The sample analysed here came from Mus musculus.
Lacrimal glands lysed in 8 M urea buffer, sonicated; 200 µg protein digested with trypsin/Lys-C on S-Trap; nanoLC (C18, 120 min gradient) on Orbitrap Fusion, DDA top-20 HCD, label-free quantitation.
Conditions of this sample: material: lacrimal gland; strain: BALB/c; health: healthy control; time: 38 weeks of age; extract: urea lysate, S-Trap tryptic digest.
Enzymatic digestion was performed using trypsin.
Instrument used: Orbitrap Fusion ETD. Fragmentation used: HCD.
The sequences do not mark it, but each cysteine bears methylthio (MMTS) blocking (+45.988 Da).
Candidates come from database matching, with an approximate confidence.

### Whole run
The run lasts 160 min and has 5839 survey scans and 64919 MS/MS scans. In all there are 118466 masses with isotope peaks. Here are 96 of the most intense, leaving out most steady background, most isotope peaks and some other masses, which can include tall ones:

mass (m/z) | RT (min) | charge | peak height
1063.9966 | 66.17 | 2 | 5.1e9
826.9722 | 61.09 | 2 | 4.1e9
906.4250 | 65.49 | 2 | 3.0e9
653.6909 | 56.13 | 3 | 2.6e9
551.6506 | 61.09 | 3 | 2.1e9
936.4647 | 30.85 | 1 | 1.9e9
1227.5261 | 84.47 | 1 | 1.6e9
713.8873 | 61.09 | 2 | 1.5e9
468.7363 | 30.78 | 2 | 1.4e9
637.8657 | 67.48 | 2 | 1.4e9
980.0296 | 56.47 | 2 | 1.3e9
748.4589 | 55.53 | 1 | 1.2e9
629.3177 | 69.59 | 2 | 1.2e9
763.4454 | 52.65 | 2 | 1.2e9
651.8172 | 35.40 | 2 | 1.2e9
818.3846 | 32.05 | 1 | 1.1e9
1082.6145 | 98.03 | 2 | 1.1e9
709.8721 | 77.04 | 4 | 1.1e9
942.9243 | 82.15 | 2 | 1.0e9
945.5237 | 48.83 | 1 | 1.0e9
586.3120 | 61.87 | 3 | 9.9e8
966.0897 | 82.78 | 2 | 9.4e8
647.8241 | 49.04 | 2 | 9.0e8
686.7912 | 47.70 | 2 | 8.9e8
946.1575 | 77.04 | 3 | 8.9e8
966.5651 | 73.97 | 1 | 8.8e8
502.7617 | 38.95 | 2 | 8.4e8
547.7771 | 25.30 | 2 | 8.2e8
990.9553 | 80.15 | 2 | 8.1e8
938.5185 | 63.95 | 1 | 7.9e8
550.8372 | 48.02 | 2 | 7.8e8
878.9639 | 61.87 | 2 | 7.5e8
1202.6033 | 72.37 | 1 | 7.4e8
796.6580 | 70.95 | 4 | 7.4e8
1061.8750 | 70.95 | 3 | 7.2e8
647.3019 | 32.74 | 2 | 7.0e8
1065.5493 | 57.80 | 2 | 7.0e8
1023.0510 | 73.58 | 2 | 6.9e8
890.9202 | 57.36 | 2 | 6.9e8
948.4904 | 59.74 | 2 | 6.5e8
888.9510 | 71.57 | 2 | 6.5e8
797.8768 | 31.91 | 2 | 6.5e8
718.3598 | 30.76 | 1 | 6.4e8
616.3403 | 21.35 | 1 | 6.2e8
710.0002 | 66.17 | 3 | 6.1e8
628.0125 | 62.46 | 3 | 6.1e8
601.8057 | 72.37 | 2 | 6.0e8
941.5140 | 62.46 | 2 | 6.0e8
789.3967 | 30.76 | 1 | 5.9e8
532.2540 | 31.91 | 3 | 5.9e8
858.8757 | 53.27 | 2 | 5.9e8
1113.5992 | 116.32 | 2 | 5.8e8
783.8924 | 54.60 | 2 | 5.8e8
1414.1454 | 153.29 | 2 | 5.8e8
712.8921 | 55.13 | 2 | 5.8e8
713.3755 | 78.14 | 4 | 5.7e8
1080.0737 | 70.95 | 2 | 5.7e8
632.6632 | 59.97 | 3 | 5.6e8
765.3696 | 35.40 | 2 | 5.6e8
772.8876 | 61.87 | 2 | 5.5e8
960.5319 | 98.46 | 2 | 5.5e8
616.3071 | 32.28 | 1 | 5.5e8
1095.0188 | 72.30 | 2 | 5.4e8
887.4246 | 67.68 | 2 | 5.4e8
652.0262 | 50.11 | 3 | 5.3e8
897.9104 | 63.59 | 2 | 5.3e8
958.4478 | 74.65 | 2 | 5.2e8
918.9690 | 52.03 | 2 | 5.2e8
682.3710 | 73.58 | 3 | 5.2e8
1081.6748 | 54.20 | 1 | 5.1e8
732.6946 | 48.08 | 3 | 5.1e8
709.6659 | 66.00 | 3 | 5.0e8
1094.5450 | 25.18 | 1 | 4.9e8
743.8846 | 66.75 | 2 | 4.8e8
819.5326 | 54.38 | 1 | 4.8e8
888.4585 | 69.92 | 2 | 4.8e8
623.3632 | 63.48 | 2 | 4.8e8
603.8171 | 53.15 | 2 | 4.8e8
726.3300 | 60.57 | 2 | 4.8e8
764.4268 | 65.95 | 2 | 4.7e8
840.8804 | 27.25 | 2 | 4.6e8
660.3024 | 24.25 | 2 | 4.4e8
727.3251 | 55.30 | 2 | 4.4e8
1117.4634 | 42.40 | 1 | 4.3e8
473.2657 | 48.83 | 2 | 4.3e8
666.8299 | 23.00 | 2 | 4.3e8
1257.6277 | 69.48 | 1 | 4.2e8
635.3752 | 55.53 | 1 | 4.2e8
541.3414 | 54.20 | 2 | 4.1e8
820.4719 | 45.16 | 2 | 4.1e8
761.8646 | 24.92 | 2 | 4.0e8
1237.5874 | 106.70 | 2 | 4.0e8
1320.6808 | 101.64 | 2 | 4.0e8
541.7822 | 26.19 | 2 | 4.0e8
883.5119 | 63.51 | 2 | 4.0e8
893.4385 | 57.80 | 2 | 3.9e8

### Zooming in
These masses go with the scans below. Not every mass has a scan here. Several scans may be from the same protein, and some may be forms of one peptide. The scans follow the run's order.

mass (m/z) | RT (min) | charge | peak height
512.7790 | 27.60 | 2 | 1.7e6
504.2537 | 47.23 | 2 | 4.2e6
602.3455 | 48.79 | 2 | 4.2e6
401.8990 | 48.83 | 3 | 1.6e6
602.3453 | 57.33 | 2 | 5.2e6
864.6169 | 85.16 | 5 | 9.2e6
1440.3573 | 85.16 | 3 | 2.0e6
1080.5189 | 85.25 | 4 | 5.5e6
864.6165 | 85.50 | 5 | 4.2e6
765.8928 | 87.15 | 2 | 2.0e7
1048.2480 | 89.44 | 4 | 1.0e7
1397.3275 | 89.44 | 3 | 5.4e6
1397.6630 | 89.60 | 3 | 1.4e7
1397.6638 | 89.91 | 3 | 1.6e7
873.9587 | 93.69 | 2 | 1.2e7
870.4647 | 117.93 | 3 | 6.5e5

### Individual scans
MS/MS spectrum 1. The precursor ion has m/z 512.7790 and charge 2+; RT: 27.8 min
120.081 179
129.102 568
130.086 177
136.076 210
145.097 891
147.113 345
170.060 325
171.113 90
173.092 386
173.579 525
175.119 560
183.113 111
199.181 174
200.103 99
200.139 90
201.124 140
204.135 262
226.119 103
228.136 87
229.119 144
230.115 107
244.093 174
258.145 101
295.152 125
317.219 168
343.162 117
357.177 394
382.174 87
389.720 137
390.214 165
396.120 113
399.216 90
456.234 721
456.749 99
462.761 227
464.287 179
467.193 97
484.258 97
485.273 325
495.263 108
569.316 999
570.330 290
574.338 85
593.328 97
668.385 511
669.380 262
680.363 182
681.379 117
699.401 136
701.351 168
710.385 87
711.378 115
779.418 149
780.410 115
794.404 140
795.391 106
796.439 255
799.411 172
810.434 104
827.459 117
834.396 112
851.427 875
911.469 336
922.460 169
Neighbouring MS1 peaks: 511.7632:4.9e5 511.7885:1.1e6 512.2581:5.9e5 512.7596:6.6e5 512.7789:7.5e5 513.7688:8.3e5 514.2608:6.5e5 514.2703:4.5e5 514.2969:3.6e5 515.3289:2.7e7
Peak assignments:
mz,ion
175.119,y1 +R
456.234,y4 +GSH
569.316,y5 +I
668.385,y6 +V
796.439,y7 +Q
911.469,y8 +D
229.119,b2 +ID
357.177,b3 +Q
295.152,y2-NH3
779.418,y7-NH3
389.720,y7-H2O++
390.214,y7-NH3++
201.124,a2
258.145,int. IGS
343.162,int. DQV
Call: IDQVIGSHR, 0.99

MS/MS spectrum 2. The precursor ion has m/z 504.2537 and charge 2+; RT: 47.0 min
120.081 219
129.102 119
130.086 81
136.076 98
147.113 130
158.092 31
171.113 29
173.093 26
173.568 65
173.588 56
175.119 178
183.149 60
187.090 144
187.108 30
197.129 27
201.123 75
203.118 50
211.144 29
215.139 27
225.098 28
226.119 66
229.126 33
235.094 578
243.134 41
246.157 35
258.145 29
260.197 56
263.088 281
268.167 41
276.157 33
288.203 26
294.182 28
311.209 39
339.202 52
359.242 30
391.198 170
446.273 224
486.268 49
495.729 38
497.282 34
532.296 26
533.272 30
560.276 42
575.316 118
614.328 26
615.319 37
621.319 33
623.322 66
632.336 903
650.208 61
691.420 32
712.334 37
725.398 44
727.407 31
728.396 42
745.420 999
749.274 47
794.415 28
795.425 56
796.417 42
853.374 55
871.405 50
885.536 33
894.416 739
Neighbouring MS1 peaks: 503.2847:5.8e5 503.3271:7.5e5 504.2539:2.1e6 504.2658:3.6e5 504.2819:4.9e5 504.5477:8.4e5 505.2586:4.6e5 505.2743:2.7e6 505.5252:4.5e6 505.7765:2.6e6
Peak assignments:
mz,ion
175.119,y1 +R
246.157,y2 +A
359.242,y3 +I
446.273,y4 +S
575.316,y5 +E
632.336,y6 +G
745.420,y7 +L
894.416,y8 +C
263.088,b2 +IC
158.092,y1-NH3
614.328,y6-H2O
727.407,y7-H2O
728.396,y7-NH3
235.094,a2
171.113,int. LG
201.123,int. SI
Call: ICLGESIAR, 0.99

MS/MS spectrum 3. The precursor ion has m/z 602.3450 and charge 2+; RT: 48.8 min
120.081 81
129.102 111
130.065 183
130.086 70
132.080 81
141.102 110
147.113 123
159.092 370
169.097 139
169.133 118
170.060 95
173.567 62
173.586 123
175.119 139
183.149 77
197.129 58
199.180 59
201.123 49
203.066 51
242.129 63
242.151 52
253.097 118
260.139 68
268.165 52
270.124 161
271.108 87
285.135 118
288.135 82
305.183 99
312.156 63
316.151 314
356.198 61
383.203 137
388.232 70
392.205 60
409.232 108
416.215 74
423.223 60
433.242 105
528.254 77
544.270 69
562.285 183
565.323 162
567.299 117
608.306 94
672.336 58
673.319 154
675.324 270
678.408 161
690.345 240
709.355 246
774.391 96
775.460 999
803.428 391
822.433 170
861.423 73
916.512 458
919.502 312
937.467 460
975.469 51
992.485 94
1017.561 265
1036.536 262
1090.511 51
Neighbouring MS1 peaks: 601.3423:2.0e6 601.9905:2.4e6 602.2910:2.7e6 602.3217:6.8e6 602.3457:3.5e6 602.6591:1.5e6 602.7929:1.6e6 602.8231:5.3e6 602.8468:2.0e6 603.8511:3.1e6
Peak assignments:
mz,ion
175.119,y1 +R
409.232,y3 +PH
565.323,y5 +GV
678.408,y6 +I
775.460,y7 +P
388.232,y7++
203.066,b2 +SD
316.151,b3 +L
392.205,y3-NH3
268.165,int. PIG
Call: SDLIPIGVPHR, 0.99

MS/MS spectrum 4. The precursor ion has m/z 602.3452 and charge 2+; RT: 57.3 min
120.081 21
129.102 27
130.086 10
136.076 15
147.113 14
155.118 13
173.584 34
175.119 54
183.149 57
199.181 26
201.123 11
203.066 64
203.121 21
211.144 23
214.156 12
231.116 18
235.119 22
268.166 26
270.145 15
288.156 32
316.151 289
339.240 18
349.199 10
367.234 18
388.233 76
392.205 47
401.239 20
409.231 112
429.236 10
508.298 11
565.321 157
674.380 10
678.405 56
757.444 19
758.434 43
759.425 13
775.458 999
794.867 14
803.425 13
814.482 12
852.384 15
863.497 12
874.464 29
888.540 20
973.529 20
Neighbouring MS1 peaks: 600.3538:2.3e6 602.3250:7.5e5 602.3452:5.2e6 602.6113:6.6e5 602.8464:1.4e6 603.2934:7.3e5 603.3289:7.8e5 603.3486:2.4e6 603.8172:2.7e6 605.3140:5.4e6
The same precursor as scan 3, but 9 min later. Recurring here: scan 3's b2, b3, y1, y3, y5, y6, y7 and y7++.
Peak assignments:
mz,ion
175.119,y1 +R
409.231,y3 +PH
508.298,y4 +V
565.321,y5 +G
678.405,y6 +I
775.458,y7 +P
388.233,y7++
888.540,y8 +I
203.066,b2 +SD
316.151,b3 +L
429.236,b4 +I
392.205,y3-NH3
758.434,y7-NH3
288.156,a3
401.239,a4
183.149,int. IP-CO
211.144,int. IP
235.119,int. PH
268.166,int. PIG
367.234,int. PIGV
Call: SDLIPIGVPHR, 0.99

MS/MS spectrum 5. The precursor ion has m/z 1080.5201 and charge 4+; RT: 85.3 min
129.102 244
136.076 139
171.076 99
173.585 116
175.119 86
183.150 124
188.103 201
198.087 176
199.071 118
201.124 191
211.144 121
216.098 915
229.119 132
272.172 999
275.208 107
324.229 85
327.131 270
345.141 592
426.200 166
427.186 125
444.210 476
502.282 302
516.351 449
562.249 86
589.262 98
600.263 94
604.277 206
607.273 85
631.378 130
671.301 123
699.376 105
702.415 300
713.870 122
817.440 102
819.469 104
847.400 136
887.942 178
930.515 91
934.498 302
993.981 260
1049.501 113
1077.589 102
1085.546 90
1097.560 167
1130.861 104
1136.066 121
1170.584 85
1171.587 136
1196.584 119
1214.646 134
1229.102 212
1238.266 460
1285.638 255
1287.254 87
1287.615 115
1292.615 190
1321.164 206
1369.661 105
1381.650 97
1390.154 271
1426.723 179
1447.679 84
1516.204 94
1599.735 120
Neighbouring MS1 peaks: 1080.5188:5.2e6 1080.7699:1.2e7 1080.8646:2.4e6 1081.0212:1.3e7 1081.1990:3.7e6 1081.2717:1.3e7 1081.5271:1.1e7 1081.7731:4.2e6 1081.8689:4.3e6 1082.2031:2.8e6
Peak assignments:
mz,ion
275.208,y2 +KK
516.351,y5 +GAL
631.378,y6 +N(deam)
702.415,y7 +A
817.440,y8 +D
930.515,y9 +L
1077.589,y10 +F
1214.646,y11 +H
1426.723,y13 +PD
713.870,y13++
887.942,y16++ +SFN
993.981,y18++ +PD
1447.679,y25++
1516.204,y26++ +H
1238.266,y33+++
1292.615,y34+++ +Y
216.098,b2 +NT
345.141,b3 +E
444.210,b4 +V
607.273,b5 +Y
1390.154,b24++
129.102,y1-H2O
1049.501,y19-NH3++
1599.735,y28-NH3++
198.087,b2-H2O
199.071,b2-NH3
327.131,b3-H2O
426.200,b4-H2O
427.186,b4-NH3
589.262,b5-H2O
1381.650,b24-NH3++
188.103,a2
183.150,int. PI-CO
201.124,int. LS
211.144,int. PI
229.119,int. EV
324.229,int. PIL
136.076,imm. Y
Call: NTEVYPILSSALHDPQYFEQPDSFNPDHFLDAN(deam)GALKK, 0.90

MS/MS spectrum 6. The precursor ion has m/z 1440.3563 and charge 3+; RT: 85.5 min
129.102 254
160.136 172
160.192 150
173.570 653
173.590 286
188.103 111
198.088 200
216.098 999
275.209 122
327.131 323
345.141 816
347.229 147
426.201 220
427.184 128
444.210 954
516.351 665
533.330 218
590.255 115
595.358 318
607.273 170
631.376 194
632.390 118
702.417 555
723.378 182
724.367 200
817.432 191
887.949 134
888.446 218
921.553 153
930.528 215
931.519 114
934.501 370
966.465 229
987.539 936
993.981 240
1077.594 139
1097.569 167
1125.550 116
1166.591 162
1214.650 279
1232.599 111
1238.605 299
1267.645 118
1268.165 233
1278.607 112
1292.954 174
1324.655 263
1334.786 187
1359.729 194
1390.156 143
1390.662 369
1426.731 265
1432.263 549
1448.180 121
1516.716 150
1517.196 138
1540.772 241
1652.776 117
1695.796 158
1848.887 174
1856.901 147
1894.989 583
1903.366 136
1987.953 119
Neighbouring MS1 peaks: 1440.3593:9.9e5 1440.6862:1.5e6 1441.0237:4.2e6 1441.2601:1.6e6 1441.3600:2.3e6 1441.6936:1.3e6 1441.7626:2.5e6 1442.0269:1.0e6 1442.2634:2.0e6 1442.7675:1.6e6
Same neutral mass as scan 5, at another charge and at about the same time. The peaks in common include scan 5's y7, y8, y9, y10, y11, y13, y16++ and y18++.
Peak assignments:
mz,ion
275.209,y2 +KK
516.351,y5 +GAL
631.376,y6 +N(deam)
702.417,y7 +A
817.432,y8 +D
930.528,y9 +L
1077.594,y10 +F
1214.650,y11 +H
1426.731,y13 +PD
887.949,y16++ +SFN
993.981,y18++ +PD
1856.901,y33++
1987.953,y35++ +VY
216.098,b2 +NT
345.141,b3 +E
444.210,b4 +V
607.273,b5 +Y
1540.772,b14
1390.156,b24++
129.102,y1-H2O
198.088,b2-H2O
327.131,b3-H2O
426.201,b4-H2O
427.184,b4-NH3
590.255,b5-NH3
188.103,a2
888.446,y16++ isotope
1390.662,b24++ isotope
Call: NTEVYPILSSALHDPQYFEQPDSFNPDHFLDAN(deam)GALKK, 0.90

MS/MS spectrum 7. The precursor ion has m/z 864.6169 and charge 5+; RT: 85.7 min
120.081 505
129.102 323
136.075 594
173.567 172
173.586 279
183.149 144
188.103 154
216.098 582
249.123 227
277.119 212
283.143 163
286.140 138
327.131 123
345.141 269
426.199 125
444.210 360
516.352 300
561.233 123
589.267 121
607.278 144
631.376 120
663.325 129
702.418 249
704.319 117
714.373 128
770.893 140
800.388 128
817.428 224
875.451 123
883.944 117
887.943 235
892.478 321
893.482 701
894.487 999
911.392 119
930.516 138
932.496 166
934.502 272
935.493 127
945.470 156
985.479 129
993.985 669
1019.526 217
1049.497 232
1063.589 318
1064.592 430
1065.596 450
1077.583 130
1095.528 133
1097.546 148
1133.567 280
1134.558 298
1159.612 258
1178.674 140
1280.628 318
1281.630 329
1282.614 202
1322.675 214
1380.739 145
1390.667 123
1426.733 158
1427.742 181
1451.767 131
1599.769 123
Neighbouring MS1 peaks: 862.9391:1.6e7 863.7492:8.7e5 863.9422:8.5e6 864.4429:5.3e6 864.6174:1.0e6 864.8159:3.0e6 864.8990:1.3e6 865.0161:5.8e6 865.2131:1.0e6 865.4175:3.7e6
The same neutral mass as scan 6, at another charge and at about the same time. The peaks in common include scan 6's y6, y7, y8, y9, y10, y13, y16++ and y18++.
Peak assignments:
mz,ion
516.352,y5
631.376,y6 +N(deam)
702.418,y7 +A
817.428,y8 +D
930.516,y9 +L
1077.583,y10 +F
1426.733,y13 +PDH
887.943,y16++ +SFN
945.470,y17++ +D
993.985,y18++ +P
216.098,b2 +NT
345.141,b3 +E
444.210,b4 +V
607.278,b5 +Y
704.319,b6 +P
770.893,b14++
129.102,y1-H2O
985.479,y18-NH3++
1049.497,y19-NH3++
1599.769,y28-NH3++
327.131,b3-H2O
426.199,b4-H2O
589.267,b5-H2O
800.388,b7-NH3
188.103,a2
249.123,int. FE-CO
277.119,int. FE
561.233,int. PDSFN
120.081,imm. F
136.075,imm. Y
1427.742,y13 isotope
Call: NTEVYPILSSALHDPQYFEQPDSFNPDHFLDAN(deam)GALKK, 0.90

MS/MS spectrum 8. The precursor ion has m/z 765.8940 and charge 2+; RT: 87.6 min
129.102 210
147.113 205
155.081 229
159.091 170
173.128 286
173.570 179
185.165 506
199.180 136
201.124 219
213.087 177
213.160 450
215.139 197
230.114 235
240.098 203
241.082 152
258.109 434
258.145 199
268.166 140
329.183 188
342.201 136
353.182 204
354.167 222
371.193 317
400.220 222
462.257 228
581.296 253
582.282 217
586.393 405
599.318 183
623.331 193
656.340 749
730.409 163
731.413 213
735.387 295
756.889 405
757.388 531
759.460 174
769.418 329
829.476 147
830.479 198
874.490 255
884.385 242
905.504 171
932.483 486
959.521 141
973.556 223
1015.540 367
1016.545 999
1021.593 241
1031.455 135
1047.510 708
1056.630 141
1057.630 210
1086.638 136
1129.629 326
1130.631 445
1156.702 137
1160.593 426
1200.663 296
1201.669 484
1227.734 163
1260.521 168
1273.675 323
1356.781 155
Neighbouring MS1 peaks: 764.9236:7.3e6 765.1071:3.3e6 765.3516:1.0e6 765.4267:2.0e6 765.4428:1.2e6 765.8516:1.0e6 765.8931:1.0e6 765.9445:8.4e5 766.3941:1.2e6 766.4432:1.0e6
Peak assignments:
mz,ion
147.113,y1 +K
462.257,y4 +SVE
599.318,y5 +H
656.340,y6 +G
769.418,y7 +I
1047.510,y9 +DY
1160.593,y10 +L
1273.675,y11 +L
258.109,b2 +QE
371.193,b3 +L
932.483,b8
129.102,y1-H2O
258.145,y2-H2O
240.098,b2-H2O
241.082,b2-NH3
353.182,b3-H2O
354.167,b3-NH3
581.296,b5-H2O
582.282,b5-NH3
230.114,a2
756.889,p-H2O++
757.388,p-NH3++
342.201,int. LLD
Call: QELLDYIGHSVEK, 0.85; alternatively QEILDYIGHSVEK, 0.15

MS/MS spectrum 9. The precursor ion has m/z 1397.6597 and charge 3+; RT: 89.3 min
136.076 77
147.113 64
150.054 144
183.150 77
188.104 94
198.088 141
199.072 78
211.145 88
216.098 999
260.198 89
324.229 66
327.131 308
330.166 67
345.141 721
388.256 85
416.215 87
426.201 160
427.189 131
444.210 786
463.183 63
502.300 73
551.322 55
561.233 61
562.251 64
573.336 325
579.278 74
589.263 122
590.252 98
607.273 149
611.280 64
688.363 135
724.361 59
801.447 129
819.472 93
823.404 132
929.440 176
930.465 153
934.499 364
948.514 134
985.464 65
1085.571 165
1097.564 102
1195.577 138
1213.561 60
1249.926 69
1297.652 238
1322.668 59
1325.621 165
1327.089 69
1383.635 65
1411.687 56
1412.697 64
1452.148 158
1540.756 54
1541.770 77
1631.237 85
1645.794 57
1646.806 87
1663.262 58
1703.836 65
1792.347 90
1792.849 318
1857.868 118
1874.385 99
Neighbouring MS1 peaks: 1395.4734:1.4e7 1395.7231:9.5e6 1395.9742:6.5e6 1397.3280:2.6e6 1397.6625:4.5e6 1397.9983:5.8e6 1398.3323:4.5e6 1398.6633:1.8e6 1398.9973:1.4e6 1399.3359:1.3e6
Relative to scan 6, the neutral mass is about 128.09 Da lighter. Recurring here: that scan's b2, b3, b4, b5 and b14. Moved by the same mass, divided by the ion's charge: scan 6's y5 to 388.256 (y4 here), y33++ to 1792.849 (y32++ here).
Peak assignments:
mz,ion
147.113,y1 +K
260.198,y2 +L
388.256,y4 +GA
502.300,y5 +N
573.336,y6 +A
688.363,y7 +D
801.447,y8 +L
948.514,y9 +F
1085.571,y10 +H
1297.652,y12 +PD
1411.687,y13 +N
1645.794,y15 +SF
823.404,y15++
1857.868,y17 +PD
929.440,y17++
1213.561,y21++
1383.635,y24++ +DPQ
1452.148,y25++ +H
1631.237,y29++
1792.849,y32++ +PIL
1874.385,y33++ +Y
216.098,b2 +NT
345.141,b3 +E
444.210,b4 +V
607.273,b5 +Y
1540.756,b14
198.088,b2-H2O
199.072,b2-NH3
327.131,b3-H2O
426.201,b4-H2O
427.189,b4-NH3
589.263,b5-H2O
590.252,b5-NH3
188.104,a2
416.215,a4
579.278,a5
183.150,int. PI-CO
211.145,int. PI
324.229,int. PIL
330.166,int. TEV
561.233,int. PDSFN
136.076,imm. Y
1412.697,y13 isotope
1541.770,b14 isotope
1646.806,y15 isotope
Call: NTEVYPILSSALHDPQYFEQ(deam)PDSFNPDHFLDANGALK, 0.65; alternatively NTEVYPILSSALHDPQ(deam)YFEQPDSFNPDHFLDANGALK, 0.25

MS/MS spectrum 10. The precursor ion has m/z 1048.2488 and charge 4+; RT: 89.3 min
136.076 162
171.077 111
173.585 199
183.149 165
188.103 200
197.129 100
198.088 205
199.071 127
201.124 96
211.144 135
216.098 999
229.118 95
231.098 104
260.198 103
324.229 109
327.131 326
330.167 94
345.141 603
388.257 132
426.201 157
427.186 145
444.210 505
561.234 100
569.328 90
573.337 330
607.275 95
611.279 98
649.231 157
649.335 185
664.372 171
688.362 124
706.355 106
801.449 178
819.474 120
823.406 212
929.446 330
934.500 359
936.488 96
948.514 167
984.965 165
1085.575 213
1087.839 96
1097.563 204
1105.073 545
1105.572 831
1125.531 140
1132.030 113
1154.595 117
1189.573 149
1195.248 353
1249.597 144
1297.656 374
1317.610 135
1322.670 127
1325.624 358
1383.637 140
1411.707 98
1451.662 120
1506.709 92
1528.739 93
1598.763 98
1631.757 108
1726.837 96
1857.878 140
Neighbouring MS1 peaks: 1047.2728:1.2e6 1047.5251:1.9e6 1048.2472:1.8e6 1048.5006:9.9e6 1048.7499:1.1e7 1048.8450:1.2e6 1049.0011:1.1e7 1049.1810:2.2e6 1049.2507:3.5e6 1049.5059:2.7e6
Compared with scan 6, this peptide measures about 129.08 Da lighter. Shared peaks include scan 6's b2, b3, b4 and b5. Moved by the same mass: that scan's y7 to 573.337 (y6 here), y8 to 688.362 (y7 here), y9 to 801.449 (y8 here), y10 to 948.514 (y9 here), y11 to 1085.575 (y10 here).
Peak assignments:
mz,ion
260.198,y2 +LK
388.257,y4 +GA
573.337,y6 +AN
688.362,y7 +D
801.449,y8 +L
948.514,y9 +F
1085.575,y10 +H
1297.656,y12 +PD
649.335,y12++
1411.707,y13 +N
706.355,y13++
823.406,y15++ +SF
1857.878,y17 +PD
929.446,y17++
1325.624,y23++
1451.662,y25++ +HD
1195.248,y32+++
1249.597,y33+++ +Y
216.098,b2 +NT
345.141,b3 +E
444.210,b4 +V
607.275,b5 +Y
984.965,y18-NH3++
198.088,b2-H2O
199.071,b2-NH3
327.131,b3-H2O
426.201,b4-H2O
427.186,b4-NH3
188.103,a2
183.149,int. PI-CO
201.124,int. LS
211.144,int. PI
229.118,int. EV
231.098,int. TE
324.229,int. PIL
330.167,int. TEV
561.234,int. PDSFN
569.328,int. PILSSA
136.076,imm. Y
Call: NTEVYPILSSALHDPQYFEQPDSFNPDHFLDANGALK, 0.90

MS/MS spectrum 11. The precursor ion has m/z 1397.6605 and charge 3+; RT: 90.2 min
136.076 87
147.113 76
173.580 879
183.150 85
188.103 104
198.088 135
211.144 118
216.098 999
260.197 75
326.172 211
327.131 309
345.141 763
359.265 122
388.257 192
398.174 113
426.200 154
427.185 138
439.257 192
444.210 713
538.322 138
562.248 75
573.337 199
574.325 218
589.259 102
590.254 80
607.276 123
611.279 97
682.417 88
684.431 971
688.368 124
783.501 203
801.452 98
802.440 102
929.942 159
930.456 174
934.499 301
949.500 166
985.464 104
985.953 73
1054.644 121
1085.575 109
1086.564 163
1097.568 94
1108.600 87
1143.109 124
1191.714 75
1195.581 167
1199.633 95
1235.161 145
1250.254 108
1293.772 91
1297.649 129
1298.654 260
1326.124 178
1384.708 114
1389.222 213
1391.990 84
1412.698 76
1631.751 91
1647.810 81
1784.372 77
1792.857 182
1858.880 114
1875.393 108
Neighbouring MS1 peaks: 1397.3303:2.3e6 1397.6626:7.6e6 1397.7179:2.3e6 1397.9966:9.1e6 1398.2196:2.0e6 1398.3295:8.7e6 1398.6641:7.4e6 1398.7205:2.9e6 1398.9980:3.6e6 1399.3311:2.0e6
Peak assignments:
mz,ion
147.113,y1 +K
260.197,y2 +L
388.257,y4 +GA
574.325,y6 +AN(deam)
802.440,y8 +LD
949.500,y9 +F
1086.564,y10 +H
1298.654,y12 +PD
1412.698,y13 +N
1858.880,y17
929.942,y17++
1326.124,y23++
1792.857,y32++
216.098,b2 +NT
345.141,b3 +E
444.210,b4 +V
607.276,b5 +Y
985.464,y18-NH3++
1784.372,y32-NH3++
198.088,b2-H2O
327.131,b3-H2O
426.200,b4-H2O
427.185,b4-NH3
589.259,b5-H2O
590.254,b5-NH3
188.103,a2
1391.990,p-NH3+++
183.150,int. PI-CO
211.144,int. PI
136.076,imm. Y
Call: NTEVYPILSSALHDPQYFEQPDSFNPDHFLDAN(deam)GALK, 0.30

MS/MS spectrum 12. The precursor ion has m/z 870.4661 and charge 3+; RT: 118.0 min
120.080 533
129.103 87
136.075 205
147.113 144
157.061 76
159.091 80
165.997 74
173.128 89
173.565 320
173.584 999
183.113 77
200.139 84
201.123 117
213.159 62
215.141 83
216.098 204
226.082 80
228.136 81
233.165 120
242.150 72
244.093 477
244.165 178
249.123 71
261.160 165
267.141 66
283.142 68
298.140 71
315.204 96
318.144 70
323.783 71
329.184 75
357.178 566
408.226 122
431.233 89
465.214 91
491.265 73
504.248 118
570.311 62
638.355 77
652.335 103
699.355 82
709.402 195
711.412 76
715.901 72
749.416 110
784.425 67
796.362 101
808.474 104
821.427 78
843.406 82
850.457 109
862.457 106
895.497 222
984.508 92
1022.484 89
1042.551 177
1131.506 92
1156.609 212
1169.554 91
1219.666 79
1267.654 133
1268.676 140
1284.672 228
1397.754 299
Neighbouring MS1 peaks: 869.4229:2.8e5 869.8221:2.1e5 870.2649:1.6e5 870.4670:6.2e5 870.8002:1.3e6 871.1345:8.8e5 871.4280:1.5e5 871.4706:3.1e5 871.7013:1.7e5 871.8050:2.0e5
Peak assignments:
mz,ion
147.113,y1 +K
244.165,y2 +P
315.204,y3 +A
638.355,y6 +SHV
709.402,y7 +A
808.474,y8 +V
895.497,y9 +S
1042.551,y10 +F
1156.609,y11 +N
1284.672,y12 +Q
1397.754,y13 +L
244.093,b2 +NE
357.178,b3 +L
504.248,b4 +F
129.103,y1-H2O
1267.654,y12-NH3
226.082,b2-H2O
216.098,a2
329.184,a3
173.128,int. SI-CO
183.113,int. SI-H2O
201.123,int. SI
233.165,int. LF-CO
242.150,int. LQ
249.123,int. FT
261.160,int. LF
408.226,int. FLF
120.080,imm. F
Call: NELFLFFTSILQNFSVASHVAPK, 0.99

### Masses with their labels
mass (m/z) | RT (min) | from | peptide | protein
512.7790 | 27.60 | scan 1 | IDQVIGSHR | Cyp2b10 (or a close relative)
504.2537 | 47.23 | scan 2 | ICLGESIAR | Cyp2b10 (or a close relative)
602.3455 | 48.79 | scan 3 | SDLIPIGVPHR | Cyp2b10
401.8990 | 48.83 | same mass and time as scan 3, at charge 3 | SDLIPIGVPHR | Cyp2b10
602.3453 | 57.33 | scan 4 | SDLIPIGVPHR | Cyp2b10
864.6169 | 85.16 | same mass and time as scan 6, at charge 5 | NTEVYPILSSALHDPQYFEQPDSFNPDHFLDAN(deam)GALKK | Cyp2b10
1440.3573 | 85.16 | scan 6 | NTEVYPILSSALHDPQYFEQPDSFNPDHFLDAN(deam)GALKK | Cyp2b10
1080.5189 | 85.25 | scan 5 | NTEVYPILSSALHDPQYFEQPDSFNPDHFLDAN(deam)GALKK | Cyp2b10
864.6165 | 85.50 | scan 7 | NTEVYPILSSALHDPQYFEQPDSFNPDHFLDAN(deam)GALKK | Cyp2b10
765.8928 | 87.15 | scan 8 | QELLDYIGHSVEK | Cyp2b10
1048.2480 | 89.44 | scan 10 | NTEVYPILSSALHDPQYFEQPDSFNPDHFLDANGALK | Cyp2b10
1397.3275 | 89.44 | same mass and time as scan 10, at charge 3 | NTEVYPILSSALHDPQYFEQPDSFNPDHFLDANGALK | Cyp2b10
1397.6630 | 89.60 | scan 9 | NTEVYPILSSALHDPQYFEQ(deam)PDSFNPDHFLDANGALK (site uncertain) | Cyp2b10
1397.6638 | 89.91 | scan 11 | NTEVYPILSSALHDPQYFEQPDSFNPDHFLDAN(deam)GALK (only a guess) | Cyp2b10, if the peptide is right
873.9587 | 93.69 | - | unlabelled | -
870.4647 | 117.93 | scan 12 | NELFLFFTSILQNFSVASHVAPK | Cyp2b10

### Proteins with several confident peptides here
- Scans 1, 2, 3, 4, 5, 6, 7, 8, 9, 10 and 12: 7 peptides of Cytochrome P450 (Cyp2b10, G3X8Q9). These scans cover residues 239-251, 328-336, 360-370, 385-422 and 444-475 of its 500 residues. 2 of the peptides could also come from a close relative. Scan 11 may belong here too.